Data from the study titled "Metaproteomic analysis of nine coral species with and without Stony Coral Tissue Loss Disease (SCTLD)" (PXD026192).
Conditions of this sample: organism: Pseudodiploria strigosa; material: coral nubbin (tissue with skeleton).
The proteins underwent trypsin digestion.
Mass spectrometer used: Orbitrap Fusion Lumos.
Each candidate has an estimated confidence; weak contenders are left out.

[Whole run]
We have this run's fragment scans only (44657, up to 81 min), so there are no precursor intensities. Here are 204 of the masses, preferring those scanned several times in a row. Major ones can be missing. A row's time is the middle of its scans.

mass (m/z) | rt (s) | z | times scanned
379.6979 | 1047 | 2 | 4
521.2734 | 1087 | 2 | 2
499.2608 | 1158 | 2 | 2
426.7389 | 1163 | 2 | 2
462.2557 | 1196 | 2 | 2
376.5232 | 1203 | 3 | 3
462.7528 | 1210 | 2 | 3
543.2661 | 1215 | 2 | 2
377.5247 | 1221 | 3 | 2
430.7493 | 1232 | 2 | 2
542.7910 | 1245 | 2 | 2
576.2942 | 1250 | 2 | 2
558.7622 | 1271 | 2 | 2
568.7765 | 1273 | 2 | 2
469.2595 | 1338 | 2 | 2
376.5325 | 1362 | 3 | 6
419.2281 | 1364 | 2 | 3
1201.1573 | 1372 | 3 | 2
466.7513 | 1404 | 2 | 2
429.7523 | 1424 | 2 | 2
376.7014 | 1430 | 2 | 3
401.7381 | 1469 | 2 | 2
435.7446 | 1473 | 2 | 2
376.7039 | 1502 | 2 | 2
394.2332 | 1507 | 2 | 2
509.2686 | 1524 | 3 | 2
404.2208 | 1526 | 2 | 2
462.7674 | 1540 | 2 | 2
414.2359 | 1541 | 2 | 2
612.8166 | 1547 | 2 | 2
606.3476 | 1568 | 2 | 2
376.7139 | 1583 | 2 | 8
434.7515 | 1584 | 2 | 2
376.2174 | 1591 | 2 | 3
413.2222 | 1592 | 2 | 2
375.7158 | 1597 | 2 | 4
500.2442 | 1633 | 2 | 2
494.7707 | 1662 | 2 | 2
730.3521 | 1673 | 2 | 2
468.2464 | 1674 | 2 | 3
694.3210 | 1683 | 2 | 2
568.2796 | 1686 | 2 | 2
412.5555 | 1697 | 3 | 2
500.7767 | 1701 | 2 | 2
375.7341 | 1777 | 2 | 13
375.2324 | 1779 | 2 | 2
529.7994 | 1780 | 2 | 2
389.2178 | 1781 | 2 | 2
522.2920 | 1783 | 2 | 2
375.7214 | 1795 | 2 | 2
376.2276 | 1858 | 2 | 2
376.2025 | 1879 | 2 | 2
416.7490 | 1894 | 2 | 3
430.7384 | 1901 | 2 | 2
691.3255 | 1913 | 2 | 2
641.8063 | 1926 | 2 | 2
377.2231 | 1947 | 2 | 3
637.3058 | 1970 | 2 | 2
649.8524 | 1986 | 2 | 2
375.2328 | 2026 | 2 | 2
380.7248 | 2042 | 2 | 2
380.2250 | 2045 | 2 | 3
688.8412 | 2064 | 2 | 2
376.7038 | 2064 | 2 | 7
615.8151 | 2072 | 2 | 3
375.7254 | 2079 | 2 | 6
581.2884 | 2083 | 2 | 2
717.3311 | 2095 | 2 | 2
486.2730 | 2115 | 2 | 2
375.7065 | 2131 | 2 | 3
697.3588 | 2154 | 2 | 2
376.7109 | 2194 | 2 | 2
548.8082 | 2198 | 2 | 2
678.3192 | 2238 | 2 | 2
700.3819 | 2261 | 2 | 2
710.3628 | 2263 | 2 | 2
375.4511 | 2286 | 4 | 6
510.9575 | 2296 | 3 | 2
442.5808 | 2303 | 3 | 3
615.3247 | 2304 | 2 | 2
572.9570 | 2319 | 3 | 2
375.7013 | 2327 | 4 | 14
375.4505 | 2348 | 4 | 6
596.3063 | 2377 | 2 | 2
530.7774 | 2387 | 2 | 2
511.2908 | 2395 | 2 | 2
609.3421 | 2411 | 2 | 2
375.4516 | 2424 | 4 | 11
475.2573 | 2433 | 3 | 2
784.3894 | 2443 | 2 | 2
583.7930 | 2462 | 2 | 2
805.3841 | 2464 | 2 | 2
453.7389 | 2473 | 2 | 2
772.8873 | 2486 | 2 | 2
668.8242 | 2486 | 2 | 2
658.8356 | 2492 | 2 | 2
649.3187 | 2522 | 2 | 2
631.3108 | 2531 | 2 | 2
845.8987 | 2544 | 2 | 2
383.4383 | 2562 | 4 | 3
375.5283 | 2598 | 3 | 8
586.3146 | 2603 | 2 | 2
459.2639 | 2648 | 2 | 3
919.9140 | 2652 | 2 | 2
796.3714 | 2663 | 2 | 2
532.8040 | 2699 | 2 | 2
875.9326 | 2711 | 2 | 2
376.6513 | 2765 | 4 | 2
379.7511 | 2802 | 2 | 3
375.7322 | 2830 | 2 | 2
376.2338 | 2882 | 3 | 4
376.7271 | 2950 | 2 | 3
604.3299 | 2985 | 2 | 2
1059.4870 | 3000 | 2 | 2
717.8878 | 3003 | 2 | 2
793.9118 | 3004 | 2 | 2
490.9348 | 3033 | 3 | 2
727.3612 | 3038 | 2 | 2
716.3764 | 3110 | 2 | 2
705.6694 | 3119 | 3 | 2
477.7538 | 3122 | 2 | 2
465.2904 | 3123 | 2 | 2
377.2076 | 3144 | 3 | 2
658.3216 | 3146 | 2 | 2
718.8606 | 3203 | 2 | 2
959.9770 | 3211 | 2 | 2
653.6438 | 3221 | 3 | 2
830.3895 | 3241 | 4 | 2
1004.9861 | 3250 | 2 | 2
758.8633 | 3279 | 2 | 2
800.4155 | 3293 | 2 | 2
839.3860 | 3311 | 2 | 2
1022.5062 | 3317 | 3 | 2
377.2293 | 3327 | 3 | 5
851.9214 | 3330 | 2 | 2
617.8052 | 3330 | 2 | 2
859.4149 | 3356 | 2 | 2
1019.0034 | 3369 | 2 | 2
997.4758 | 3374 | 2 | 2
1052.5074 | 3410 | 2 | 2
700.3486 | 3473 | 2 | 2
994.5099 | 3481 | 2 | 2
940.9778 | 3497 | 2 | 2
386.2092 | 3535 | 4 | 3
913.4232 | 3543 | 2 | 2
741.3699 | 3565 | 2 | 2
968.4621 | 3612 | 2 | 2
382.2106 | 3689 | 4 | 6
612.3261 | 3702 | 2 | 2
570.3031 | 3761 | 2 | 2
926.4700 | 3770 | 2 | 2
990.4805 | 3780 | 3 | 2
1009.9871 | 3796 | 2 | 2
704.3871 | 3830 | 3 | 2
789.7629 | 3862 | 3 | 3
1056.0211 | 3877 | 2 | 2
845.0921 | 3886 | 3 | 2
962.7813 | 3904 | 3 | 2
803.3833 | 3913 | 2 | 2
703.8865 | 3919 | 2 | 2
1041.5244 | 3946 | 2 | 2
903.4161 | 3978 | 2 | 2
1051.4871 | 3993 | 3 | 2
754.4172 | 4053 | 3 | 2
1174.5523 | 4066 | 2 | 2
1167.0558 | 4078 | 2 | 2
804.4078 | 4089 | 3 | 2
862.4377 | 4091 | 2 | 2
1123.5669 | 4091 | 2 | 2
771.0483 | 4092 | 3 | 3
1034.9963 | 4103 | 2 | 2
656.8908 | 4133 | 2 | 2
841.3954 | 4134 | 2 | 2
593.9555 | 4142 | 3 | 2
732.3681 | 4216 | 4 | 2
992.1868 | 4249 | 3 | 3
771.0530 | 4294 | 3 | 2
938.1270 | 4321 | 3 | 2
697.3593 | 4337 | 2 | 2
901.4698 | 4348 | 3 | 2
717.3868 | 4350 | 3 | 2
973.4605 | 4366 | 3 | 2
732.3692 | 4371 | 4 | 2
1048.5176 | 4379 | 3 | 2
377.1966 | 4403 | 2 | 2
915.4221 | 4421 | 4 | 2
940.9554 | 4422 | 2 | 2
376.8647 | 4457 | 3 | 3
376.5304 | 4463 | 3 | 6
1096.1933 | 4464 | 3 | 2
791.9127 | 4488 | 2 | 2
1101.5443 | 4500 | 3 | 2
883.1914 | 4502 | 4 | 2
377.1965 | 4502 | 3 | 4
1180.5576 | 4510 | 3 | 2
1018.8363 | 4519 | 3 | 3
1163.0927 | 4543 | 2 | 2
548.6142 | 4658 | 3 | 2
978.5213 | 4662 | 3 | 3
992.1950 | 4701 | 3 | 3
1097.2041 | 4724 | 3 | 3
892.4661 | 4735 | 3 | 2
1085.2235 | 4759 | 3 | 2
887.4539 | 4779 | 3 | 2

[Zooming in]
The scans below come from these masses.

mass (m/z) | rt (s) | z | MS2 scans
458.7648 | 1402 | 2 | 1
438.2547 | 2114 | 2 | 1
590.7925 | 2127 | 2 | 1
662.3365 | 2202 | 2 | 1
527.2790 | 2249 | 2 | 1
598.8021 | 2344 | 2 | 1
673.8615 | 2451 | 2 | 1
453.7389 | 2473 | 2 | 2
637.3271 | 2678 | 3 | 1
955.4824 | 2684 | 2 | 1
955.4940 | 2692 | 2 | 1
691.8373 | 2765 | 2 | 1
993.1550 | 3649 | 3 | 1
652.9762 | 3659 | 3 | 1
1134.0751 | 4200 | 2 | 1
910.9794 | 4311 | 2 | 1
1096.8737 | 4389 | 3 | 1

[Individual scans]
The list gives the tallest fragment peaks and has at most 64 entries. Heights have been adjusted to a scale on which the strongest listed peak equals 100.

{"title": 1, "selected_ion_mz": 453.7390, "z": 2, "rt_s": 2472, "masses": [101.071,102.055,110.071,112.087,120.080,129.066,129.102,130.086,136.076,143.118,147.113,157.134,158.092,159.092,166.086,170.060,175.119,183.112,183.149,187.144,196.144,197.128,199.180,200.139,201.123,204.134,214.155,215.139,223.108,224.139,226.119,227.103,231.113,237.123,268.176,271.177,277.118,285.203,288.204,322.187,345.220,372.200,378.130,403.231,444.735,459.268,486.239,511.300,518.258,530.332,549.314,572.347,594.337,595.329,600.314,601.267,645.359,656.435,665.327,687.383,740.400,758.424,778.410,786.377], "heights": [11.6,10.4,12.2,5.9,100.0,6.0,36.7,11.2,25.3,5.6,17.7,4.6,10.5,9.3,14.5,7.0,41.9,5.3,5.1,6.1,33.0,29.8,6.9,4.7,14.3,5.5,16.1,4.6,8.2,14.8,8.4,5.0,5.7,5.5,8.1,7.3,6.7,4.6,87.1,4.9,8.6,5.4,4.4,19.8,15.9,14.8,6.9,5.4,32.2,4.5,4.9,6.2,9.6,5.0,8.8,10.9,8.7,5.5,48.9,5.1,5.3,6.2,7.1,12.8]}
Ion assignments: 175.119: y1, 288.204: y2, 403.231: y3, 518.258: y4, 665.327: y5, 778.410: y6, 158.092: y1-NH3, 271.177: y2-NH3, 224.139: b2-H2O, 486.239: b4-H2O, 601.267: b5-H2O, 101.071: a1, 214.155: a2, 444.735: precursor-H2O 2+, 378.130: internal FDD, 112.087: immonium R-NH3, 120.080: immonium F
Shortlist:
1. QLFDDLR 0.50
2. QLFDDIR 0.50

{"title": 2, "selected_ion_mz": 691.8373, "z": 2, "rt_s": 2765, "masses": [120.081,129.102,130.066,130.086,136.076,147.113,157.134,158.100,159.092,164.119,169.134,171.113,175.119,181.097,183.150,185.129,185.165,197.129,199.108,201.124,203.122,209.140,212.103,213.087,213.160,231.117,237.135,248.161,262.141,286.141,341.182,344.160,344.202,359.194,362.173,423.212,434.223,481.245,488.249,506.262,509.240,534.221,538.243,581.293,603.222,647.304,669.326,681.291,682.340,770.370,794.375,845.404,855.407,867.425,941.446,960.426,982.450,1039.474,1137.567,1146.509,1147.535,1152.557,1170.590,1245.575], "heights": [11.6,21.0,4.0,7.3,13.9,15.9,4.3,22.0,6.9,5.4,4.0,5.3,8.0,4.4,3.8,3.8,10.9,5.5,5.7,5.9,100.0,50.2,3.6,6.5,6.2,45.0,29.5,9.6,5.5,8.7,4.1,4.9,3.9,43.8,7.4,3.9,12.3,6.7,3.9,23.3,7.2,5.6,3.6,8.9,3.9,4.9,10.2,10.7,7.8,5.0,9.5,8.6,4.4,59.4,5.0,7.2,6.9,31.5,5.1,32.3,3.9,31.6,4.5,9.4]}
Ion assignments: 147.113: y1, 262.141: y2, 359.194: y3, 506.262: y4, 669.326: y5, 1039.474: y9, 1152.557: y10, 231.117: b2, 344.202: b3, 129.102: y1-H2O, 130.086: y1-NH3, 341.182: y3-H2O, 488.249: y4-H2O, 203.122: a2, 157.134: internal IA-CO, 185.129: internal IA, 185.165: internal VI-CO, 213.087: internal DP, 213.160: internal VI, 120.081: immonium F, 136.076: immonium Y
Shortlist:
1. MVIADPSYFPDK 0.99
Looks chimeric with: HVWDYTFGETK, 2+, precursor 691.82. Ions: 237.135: b2, 248.161: y2, 434.223: y4, 538.243: b4, 581.293: y5, 682.340: y6, 845.404: y7, 1146.509: y9, 1245.575: y10

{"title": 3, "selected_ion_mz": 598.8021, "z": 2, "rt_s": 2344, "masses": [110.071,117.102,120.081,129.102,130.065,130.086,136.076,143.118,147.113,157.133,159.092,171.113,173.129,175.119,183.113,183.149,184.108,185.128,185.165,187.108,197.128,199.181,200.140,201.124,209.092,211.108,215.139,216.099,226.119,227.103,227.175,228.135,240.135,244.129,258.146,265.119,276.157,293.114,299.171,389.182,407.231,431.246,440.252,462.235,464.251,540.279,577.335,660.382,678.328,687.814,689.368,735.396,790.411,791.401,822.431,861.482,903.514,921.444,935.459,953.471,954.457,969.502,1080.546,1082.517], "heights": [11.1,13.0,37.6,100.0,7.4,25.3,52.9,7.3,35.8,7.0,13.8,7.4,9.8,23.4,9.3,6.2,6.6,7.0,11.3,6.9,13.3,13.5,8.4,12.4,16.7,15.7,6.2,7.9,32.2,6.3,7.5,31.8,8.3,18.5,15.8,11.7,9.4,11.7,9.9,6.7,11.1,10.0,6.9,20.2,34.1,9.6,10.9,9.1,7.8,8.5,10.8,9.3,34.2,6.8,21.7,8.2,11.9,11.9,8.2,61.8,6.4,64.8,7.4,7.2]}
Ion assignments: 147.113: y1, 276.157: y2, 462.235: y3, 689.368: y5, 790.411: y6, 953.471: y7, 244.129: b2, 921.444: b7, 129.102: y1-H2O, 130.086: y1-NH3, 258.146: y2-H2O, 935.459: y7-H2O, 226.119: b2-H2O, 227.103: b2-NH3, 389.182: b3-H2O, 136.076: immonium Y, 159.092: immonium W
Shortlist:
1. DKYTNLWEK 0.99

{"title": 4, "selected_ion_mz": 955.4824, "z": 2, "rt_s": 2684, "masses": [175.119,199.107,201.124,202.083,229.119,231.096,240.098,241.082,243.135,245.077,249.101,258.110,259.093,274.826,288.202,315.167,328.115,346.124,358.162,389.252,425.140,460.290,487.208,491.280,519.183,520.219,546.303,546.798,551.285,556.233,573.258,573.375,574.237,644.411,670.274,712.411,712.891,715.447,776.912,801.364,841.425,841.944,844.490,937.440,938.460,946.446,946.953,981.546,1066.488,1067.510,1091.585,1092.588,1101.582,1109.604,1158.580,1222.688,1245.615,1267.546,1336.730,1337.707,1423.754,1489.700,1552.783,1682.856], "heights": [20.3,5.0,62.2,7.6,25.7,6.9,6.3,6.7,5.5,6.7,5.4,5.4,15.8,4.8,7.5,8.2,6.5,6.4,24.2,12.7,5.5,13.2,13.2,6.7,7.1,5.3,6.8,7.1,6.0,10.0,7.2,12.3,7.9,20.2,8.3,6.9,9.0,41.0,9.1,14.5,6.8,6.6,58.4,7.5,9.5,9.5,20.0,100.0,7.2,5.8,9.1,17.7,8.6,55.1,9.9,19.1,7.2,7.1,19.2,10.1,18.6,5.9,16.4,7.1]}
Ion assignments: 175.119: y1, 288.202: y2, 389.252: y3, 460.290: y4, 573.375: y5, 644.411: y6, 715.447: y7, 844.490: y8, 981.546: y9, 491.280: y9 2+, 1109.604: y10, 1222.688: y11, 1336.730: y12, 1423.754: y13, 1552.783: y14, 776.912: y14 2+, 841.425: y15 2+, 229.119: b2, 358.162: b3, 487.208: b4, 574.237: b5, 801.364: b7, 1066.488: b9, 1091.585: y10-H2O, 1092.588: y10-NH3, 546.303: y10-H2O 2+, 546.798: y10-NH3 2+, 556.233: b5-H2O, 670.274: b6-H2O, 201.124: a2, 946.953: precursor-NH3 2+, 202.083: internal SN, 231.096: internal EE-CO, 241.082: internal EE-H2O, 243.135: internal IE, 259.093: internal EE, 315.167: internal SNL, 328.115: internal EES-H2O, 346.124: internal EES
Shortlist:
1. DIEESNLQHEAALATLR 0.99

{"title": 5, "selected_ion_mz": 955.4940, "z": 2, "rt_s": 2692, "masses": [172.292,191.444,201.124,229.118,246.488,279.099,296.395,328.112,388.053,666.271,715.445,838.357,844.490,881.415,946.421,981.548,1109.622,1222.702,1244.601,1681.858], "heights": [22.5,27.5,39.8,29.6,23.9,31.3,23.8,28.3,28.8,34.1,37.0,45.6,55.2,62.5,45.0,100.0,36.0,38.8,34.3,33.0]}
The same precursor as scan 4 and at about the same time. The peaks in common include scan 4's b2, y7, y8, y9, y10 and y11.
Ion assignments: 715.445: y7, 844.490: y8, 981.548: y9, 1109.622: y10, 1222.702: y11, 1681.858: y15, 229.118: b2, 201.124: a2
Shortlist:
1. DIEESNLQHEAALATLR 0.90

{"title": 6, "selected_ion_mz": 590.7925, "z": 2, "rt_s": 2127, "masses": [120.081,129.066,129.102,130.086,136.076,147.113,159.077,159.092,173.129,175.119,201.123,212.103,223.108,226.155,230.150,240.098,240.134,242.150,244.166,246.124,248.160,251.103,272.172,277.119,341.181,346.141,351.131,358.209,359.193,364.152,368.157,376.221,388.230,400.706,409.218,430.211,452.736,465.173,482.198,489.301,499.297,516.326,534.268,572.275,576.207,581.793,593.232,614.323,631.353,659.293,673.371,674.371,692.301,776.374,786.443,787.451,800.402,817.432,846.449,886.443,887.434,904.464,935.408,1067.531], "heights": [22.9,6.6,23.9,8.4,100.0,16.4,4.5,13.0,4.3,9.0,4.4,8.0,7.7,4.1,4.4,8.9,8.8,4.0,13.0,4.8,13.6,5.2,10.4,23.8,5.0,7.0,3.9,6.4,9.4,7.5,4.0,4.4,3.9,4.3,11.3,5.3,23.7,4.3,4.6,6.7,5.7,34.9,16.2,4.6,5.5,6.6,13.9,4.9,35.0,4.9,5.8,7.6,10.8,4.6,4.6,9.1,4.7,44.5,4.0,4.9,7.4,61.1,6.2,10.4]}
Ion assignments: 147.113: y1, 516.326: y4, 631.353: y5, 817.432: y6, 409.218: y6 2+, 904.464: y7, 452.736: y7 2+, 1067.531: y8, 534.268: y8 2+, 277.119: b2, 364.152: b3, 935.408: b7, 129.102: y1-H2O, 130.086: y1-NH3, 499.297: y4-NH3, 614.323: y5-NH3, 800.402: y6-NH3, 400.706: y6-NH3 2+, 887.434: y7-NH3, 346.141: b3-H2O, 223.108: internal YS-CO, 251.103: internal YS, 136.076: immonium Y, 159.092: immonium W
Shortlist:
1. (ac)-AYSWDNRVK 0.99

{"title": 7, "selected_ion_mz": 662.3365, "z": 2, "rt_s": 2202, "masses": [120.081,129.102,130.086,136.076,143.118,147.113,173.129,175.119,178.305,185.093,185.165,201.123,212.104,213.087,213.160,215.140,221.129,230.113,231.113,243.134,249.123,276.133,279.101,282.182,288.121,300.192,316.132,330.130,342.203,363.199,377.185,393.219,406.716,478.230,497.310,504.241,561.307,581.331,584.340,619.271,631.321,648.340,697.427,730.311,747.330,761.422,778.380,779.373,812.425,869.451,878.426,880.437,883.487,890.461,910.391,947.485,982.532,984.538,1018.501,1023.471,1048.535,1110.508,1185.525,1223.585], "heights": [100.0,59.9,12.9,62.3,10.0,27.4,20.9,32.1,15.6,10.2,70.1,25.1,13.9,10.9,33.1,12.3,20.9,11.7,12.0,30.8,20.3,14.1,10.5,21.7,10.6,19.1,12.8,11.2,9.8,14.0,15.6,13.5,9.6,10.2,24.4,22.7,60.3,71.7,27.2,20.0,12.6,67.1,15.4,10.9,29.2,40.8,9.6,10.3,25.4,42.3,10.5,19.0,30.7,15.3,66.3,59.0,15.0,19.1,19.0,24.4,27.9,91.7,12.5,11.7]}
Ion assignments: 147.113: y1, 393.219: y3, 561.307: y5, 648.340: y6, 761.422: y7, 890.461: y8, 947.485: y9, 1048.535: y10, 276.133: b3, 377.185: b4, 129.102: y1-H2O, 130.086: y1-NH3, 497.310: y5-CH4SO, 584.340: y6-CH4SO, 697.427: y7-CH4SO, 883.487: y9-CH4SO, 984.538: y10-CH4SO, 288.121: internal TGE, 316.132: internal PAM(ox), 120.081: immonium F
Shortlist:
1. GAFTGEISPAM(ox)VK 0.99
Looks chimeric with: VLSLYQDEAER, 2+, precursor 661.83. Ions: 175.119: y1, 213.160: b2, 300.192: b3, 504.241: y4, 619.271: y5, 747.330: y6, 910.391: y7, 1023.471: y8, 1110.508: y9, 1223.585: y10

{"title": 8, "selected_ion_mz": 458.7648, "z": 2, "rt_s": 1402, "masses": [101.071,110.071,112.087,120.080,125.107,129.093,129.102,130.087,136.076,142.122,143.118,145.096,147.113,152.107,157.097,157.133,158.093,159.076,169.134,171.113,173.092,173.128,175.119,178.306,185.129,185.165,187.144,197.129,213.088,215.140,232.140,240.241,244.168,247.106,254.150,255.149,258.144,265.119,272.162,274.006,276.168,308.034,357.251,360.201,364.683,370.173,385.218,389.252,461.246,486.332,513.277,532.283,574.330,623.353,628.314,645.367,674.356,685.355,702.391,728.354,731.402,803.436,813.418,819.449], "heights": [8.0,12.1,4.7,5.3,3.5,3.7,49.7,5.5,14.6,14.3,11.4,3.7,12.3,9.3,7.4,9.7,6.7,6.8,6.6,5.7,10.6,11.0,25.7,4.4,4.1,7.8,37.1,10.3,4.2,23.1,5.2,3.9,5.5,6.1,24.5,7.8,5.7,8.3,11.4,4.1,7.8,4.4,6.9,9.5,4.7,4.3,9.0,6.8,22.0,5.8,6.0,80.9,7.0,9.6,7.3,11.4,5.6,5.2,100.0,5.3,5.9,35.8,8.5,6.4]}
Ion assignments: 175.119: y1, 232.140: y2, 360.201: y3, 461.246: y4, 532.283: y5, 645.367: y6, 702.391: y7, 803.436: y8, 215.140: b2, 272.162: b3, 158.093: y1-NH3, 685.355: y7-NH3, 197.129: b2-H2O, 254.150: b3-H2O, 187.144: a2, 244.168: a3, 143.118: internal GL-CO, 145.096: internal AT-CO, 157.133: internal LA-CO, 159.076: internal TG, 171.113: internal GL, 173.092: internal AT, 185.129: internal LA, 101.071: immonium Q, 112.087: immonium R-NH3
Shortlist:
1. ITGLATQGR 0.50
2. ITGIATQGR 0.50

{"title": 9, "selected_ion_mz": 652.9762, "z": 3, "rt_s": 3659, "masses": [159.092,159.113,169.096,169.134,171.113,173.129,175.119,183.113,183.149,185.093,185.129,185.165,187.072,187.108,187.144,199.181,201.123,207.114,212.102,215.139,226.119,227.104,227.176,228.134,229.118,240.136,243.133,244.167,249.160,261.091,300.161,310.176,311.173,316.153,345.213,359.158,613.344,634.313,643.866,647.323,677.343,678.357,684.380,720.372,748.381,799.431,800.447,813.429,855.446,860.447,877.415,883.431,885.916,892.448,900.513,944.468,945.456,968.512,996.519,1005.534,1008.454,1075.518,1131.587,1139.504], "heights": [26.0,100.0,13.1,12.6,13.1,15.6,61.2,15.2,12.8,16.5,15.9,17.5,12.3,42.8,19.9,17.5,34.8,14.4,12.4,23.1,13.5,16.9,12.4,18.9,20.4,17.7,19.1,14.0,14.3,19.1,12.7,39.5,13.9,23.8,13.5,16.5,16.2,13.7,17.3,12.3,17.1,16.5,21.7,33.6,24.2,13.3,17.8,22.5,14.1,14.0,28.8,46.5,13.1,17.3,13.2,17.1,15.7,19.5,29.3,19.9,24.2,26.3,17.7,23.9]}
Ion assignments: 175.119: y1, 677.343: y6, 748.381: y7, 877.415: y8, 1008.454: y9, 1139.504: y10, 634.313: y11 2+, 187.108: b2, 316.153: b3, 613.344: y6-CH4SO, 684.380: y7-CH4SO, 813.429: y8-CH4SO, 944.468: y9-CH4SO, 169.096: b2-H2O, 159.113: a2
Shortlist:
1. SVEMLEKMMEAGM(ox)NIAR via the M+1 peak 0.99

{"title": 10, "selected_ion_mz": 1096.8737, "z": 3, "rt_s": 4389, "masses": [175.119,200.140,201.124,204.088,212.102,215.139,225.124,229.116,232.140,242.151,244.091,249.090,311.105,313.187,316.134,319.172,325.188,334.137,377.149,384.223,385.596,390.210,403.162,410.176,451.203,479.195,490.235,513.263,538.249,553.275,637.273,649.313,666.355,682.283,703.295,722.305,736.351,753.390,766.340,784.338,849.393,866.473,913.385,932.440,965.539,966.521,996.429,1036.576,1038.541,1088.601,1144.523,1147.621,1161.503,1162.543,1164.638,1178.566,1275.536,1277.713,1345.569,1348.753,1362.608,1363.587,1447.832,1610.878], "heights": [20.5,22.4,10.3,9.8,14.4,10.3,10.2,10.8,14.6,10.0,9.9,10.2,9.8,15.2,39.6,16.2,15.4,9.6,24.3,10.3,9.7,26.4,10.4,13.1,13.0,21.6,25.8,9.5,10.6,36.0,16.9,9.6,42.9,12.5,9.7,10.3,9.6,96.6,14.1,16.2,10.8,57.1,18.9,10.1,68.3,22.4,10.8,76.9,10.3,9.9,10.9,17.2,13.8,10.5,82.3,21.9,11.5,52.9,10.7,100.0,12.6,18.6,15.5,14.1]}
Ion assignments: 175.119: y1, 232.140: y2, 319.172: y3, 390.210: y4, 553.275: y5, 666.355: y6, 753.390: y7, 866.473: y8, 965.539: y9, 1036.576: y10, 1164.638: y11, 1277.713: y12, 1348.753: y13, 1447.832: y14, 1610.878: y15, 249.090: b2, 377.149: b3, 490.235: b4, 637.273: b5, 784.338: b6, 913.385: b7, 1161.503: b9, 736.351: y7-NH3, 1147.621: y11-NH3, 766.340: b6-H2O, 996.429: b8-H2O, 201.124: internal LS, 242.151: internal QI, 313.187: internal AIQ, 316.134: internal SMP, 384.223: internal AIQA
Shortlist:
1. M(ox)TQIM(ox)FETFSMPAMYVAIQAVLSLYASGR 0.99

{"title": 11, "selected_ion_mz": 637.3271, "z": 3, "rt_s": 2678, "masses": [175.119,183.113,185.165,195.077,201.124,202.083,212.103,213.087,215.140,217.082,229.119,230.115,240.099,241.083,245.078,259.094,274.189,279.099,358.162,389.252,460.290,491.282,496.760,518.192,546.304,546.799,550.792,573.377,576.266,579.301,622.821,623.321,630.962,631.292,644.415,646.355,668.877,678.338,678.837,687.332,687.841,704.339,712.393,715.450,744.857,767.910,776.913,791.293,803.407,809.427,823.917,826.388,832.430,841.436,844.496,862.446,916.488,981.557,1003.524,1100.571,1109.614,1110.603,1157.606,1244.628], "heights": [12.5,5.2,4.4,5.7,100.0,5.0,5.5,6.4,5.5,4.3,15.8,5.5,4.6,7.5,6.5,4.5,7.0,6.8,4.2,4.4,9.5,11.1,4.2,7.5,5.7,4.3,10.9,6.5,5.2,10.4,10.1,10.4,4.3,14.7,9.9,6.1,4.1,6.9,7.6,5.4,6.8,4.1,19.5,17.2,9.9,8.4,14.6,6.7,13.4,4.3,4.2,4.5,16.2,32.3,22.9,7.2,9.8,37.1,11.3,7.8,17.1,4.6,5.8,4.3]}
The same neutral mass as scan 4, in a different charge state and at about the same time. Recurring here: scan 4's y6, y7, y8, y9, y9 2+, y10, y14 2+ and y15 2+.
Ion assignments: 175.119: y1, 389.252: y3, 460.290: y4, 573.377: y5, 644.415: y6, 715.450: y7, 844.496: y8, 981.557: y9, 491.282: y9 2+, 1109.614: y10, 668.877: y12 2+, 712.393: y13 2+, 776.913: y14 2+, 841.436: y15 2+, 229.119: b2, 358.162: b3, 546.304: y10-H2O 2+, 546.799: y10-NH3 2+, 767.910: y14-H2O 2+, 832.430: y15-H2O 2+, 201.124: a2, 202.083: internal SN, 215.140: internal TL, 217.082: internal ES, 241.083: internal EE-H2O, 259.094: internal EE
Shortlist:
1. DIEESNLQHEAALATLR 0.99

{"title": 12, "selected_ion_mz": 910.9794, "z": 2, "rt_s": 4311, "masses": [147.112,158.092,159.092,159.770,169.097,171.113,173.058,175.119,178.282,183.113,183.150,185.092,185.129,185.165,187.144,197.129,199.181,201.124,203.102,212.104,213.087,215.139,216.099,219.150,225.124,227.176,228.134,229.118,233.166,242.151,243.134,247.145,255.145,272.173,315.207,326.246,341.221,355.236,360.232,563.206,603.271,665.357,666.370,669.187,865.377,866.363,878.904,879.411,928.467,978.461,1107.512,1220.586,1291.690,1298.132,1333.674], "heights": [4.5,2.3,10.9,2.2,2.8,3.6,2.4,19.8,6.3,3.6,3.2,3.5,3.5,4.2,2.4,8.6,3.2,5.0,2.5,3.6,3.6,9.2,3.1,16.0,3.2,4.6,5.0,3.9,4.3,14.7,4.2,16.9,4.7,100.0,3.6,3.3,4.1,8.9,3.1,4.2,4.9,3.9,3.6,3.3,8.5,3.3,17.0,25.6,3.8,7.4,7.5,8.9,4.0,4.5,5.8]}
Ion assignments: 175.119: y1, 272.173: y2, 603.271: y5, 865.377: y7, 978.461: y8, 1107.512: y9, 1220.586: y10, 1333.674: y11, 247.145: b2, 360.232: b3, 158.092: y1-NH3, 255.145: y2-NH3, 219.150: a2, 185.092: internal DP-CO, 199.181: internal LL-CO, 213.087: internal DP, 215.139: internal LE-CO, 225.124: internal LE-H2O, 227.176: internal LL, 242.151: internal LQ, 243.134: internal LE, 341.221: internal VLQ, 355.236: internal LQL
Shortlist:
1. FVLQLLELFDSEDPR 0.99

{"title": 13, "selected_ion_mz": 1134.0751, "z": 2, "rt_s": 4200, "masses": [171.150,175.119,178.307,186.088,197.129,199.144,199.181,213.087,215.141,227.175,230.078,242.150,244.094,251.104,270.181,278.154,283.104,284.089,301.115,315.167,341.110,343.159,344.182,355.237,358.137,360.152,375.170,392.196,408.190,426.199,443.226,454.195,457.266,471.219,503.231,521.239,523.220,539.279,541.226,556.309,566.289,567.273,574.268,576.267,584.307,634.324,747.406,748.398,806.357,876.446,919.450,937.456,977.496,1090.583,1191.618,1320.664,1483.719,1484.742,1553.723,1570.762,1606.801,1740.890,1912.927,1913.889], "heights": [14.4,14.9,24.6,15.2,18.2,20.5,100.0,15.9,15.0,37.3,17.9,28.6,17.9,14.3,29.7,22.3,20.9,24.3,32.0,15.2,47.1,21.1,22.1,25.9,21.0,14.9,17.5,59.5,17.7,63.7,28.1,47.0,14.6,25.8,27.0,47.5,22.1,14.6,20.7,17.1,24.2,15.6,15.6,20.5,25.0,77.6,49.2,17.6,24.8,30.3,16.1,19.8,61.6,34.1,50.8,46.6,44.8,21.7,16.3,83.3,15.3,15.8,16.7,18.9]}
Ion assignments: 278.154: y2, 392.196: y3, 521.239: y4, 634.324: y5, 747.406: y6, 977.496: y8, 1090.583: y9, 1191.618: y10, 1320.664: y11, 1483.719: y12, 1570.762: y13, 1740.890: y15, 1912.927: y17, 227.175: b2, 355.237: b3, 584.307: b6, 375.170: y3-NH3, 503.231: y4-H2O, 1553.723: y13-NH3, 919.450: y16-H2O 2+, 566.289: b6-H2O, 567.273: b6-NH3, 199.181: a2, 556.309: a6, 186.088: internal QG, 197.129: internal TL-H2O, 215.141: internal TL, 230.078: internal GDG, 242.150: internal IQ, 244.094: internal EN, 251.104: internal SY, 301.115: internal QGD, 343.159: internal GDGI, 344.182: internal ETL, 358.137: internal QGDG, 457.266: internal LSE(me)I
Shortlist:
1. IIQGDGISYETLSE(me)ILENMK 0.70

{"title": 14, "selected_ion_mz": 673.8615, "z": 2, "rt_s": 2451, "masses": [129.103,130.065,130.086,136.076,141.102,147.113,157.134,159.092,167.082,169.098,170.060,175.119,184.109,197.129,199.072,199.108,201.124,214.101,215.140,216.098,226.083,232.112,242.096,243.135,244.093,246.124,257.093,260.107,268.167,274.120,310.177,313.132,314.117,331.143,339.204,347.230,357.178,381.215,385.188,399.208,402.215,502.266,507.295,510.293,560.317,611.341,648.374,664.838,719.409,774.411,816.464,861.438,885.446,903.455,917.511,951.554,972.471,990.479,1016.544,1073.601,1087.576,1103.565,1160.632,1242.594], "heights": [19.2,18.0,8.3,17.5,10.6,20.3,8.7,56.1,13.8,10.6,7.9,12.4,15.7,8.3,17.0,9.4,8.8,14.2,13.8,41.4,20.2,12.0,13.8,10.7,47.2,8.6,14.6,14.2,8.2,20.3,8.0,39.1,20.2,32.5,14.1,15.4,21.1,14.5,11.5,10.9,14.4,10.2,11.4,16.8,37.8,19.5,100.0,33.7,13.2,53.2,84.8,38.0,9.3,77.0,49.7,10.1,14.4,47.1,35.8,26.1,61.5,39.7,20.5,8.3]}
Ion assignments: 147.113: y1, 310.177: y2, 381.215: y3, 648.374: y6, 719.409: y7, 816.464: y8, 917.511: y9, 1073.601: y11, 1160.632: y12, 274.120: b2, 331.143: b3, 129.103: y1-H2O, 130.086: y1-NH3, 313.132: b3-H2O, 246.124: a2, 268.167: internal PGI, 339.204: internal APGI, 502.266: internal PGIAY, 507.295: internal PAPGIA, 136.076: immonium Y, 159.092: immonium W
Shortlist:
1. WSGVTPAPGIAYK 0.99

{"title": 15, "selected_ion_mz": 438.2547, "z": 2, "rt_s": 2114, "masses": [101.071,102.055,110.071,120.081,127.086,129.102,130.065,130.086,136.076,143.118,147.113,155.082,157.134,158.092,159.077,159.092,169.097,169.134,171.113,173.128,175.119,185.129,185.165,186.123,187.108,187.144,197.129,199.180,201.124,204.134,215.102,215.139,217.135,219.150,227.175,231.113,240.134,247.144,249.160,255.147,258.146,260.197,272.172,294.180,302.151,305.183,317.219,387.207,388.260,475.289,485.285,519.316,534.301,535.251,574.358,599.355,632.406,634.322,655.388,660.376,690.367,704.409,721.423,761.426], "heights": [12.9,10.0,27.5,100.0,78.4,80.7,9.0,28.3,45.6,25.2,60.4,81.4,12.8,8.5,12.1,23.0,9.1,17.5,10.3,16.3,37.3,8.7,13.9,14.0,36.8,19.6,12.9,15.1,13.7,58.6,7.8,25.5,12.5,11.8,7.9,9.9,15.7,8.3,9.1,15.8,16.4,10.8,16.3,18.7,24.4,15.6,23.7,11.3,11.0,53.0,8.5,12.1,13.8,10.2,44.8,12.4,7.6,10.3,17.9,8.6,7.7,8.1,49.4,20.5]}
Ion assignments: 147.113: y1, 204.134: y2, 317.219: y3, 388.260: y4, 475.289: y5, 574.358: y6, 721.423: y7, 155.082: b2, 302.151: b3, 129.102: y1-H2O, 130.086: y1-NH3, 186.123: y2-H2O, 187.108: y2-NH3, 704.409: y7-NH3, 127.086: a2, 143.118: internal LG-CO, 157.134: internal AL-CO, 159.077: internal SA, 171.113: internal LG, 185.129: internal AL, 219.150: internal FV-CO, 240.134: internal VSA-H2O, 247.144: internal FV, 258.146: internal VSA, 120.081: immonium F
Shortlist:
1. GPFVSALGK 0.50
2. GPFVSAIGK 0.50

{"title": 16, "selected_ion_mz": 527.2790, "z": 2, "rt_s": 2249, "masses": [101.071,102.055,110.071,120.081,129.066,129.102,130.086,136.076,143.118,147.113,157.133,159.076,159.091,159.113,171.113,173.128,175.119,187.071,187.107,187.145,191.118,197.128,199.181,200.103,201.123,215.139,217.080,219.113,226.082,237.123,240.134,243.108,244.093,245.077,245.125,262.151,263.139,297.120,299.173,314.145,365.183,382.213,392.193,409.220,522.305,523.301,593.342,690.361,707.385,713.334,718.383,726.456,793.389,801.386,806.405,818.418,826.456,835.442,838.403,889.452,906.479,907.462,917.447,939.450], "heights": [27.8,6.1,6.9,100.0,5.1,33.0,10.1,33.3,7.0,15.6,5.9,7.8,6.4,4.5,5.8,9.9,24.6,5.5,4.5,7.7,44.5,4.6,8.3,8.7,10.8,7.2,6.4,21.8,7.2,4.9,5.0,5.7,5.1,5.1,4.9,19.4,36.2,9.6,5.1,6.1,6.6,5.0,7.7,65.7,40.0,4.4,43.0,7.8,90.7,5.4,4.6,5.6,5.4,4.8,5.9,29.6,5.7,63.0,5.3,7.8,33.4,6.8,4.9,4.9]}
Ion assignments: 175.119: y1, 262.151: y2, 409.220: y3, 522.305: y4, 593.342: y5, 707.385: y6, 835.442: y7, 906.479: y8, 219.113: b2, 245.125: y2-NH3, 392.193: y3-NH3, 690.361: y6-NH3, 818.418: y7-NH3, 889.452: y8-NH3, 191.118: a2, 200.103: internal AQ, 243.108: internal QN, 299.173: internal NAL, 314.145: internal AQN, 101.071: immonium Q, 120.081: immonium F
Shortlist:
1. FAQNALFSR 0.99

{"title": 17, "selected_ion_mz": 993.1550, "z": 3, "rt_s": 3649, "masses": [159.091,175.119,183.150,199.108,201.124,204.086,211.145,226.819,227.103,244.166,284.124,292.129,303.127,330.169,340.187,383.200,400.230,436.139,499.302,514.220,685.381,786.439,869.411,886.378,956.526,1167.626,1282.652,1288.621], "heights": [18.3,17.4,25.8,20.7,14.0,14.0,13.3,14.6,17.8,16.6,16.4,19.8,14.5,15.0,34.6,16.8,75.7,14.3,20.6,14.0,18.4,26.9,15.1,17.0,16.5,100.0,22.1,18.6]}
Ion assignments: 175.119: y1, 400.230: y4, 499.302: y5, 685.381: y6, 956.526: y9, 1167.626: y11, 1282.652: y12, 383.200: y4-NH3, 183.150: internal PI-CO, 211.145: internal PI, 292.129: internal YQ, 340.187: internal PIE, 159.091: immonium W
Shortlist:
1. DDGGSPIEYYQVEKLDPNTGLWVPAGR via the M+1 peak 0.90

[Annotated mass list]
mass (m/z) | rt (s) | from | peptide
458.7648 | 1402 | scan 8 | ITGLATQGR (I or L uncertain)
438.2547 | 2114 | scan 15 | GPFVSALGK (I or L uncertain)
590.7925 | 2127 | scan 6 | (ac)-AYSWDNRVK
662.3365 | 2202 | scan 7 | GAFTGEISPAM(ox)VK
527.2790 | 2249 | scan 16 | FAQNALFSR
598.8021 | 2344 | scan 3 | DKYTNLWEK
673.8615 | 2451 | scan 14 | WSGVTPAPGIAYK
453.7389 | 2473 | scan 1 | QLFDDLR (I or L uncertain)
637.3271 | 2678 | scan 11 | DIEESNLQHEAALATLR
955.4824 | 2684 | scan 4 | DIEESNLQHEAALATLR
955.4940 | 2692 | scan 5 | DIEESNLQHEAALATLR
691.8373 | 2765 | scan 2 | MVIADPSYFPDK
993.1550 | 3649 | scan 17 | DDGGSPIEYYQVEKLDPNTGLWVPAGR via the M+1 peak
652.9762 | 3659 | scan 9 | SVEMLEKMMEAGM(ox)NIAR via the M+1 peak
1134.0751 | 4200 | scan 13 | IIQGDGISYETLSE(me)ILENMK (uncertain)
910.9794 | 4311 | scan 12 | FVLQLLELFDSEDPR
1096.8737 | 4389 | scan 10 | M(ox)TQIM(ox)FETFSMPAMYVAIQAVLSLYASGR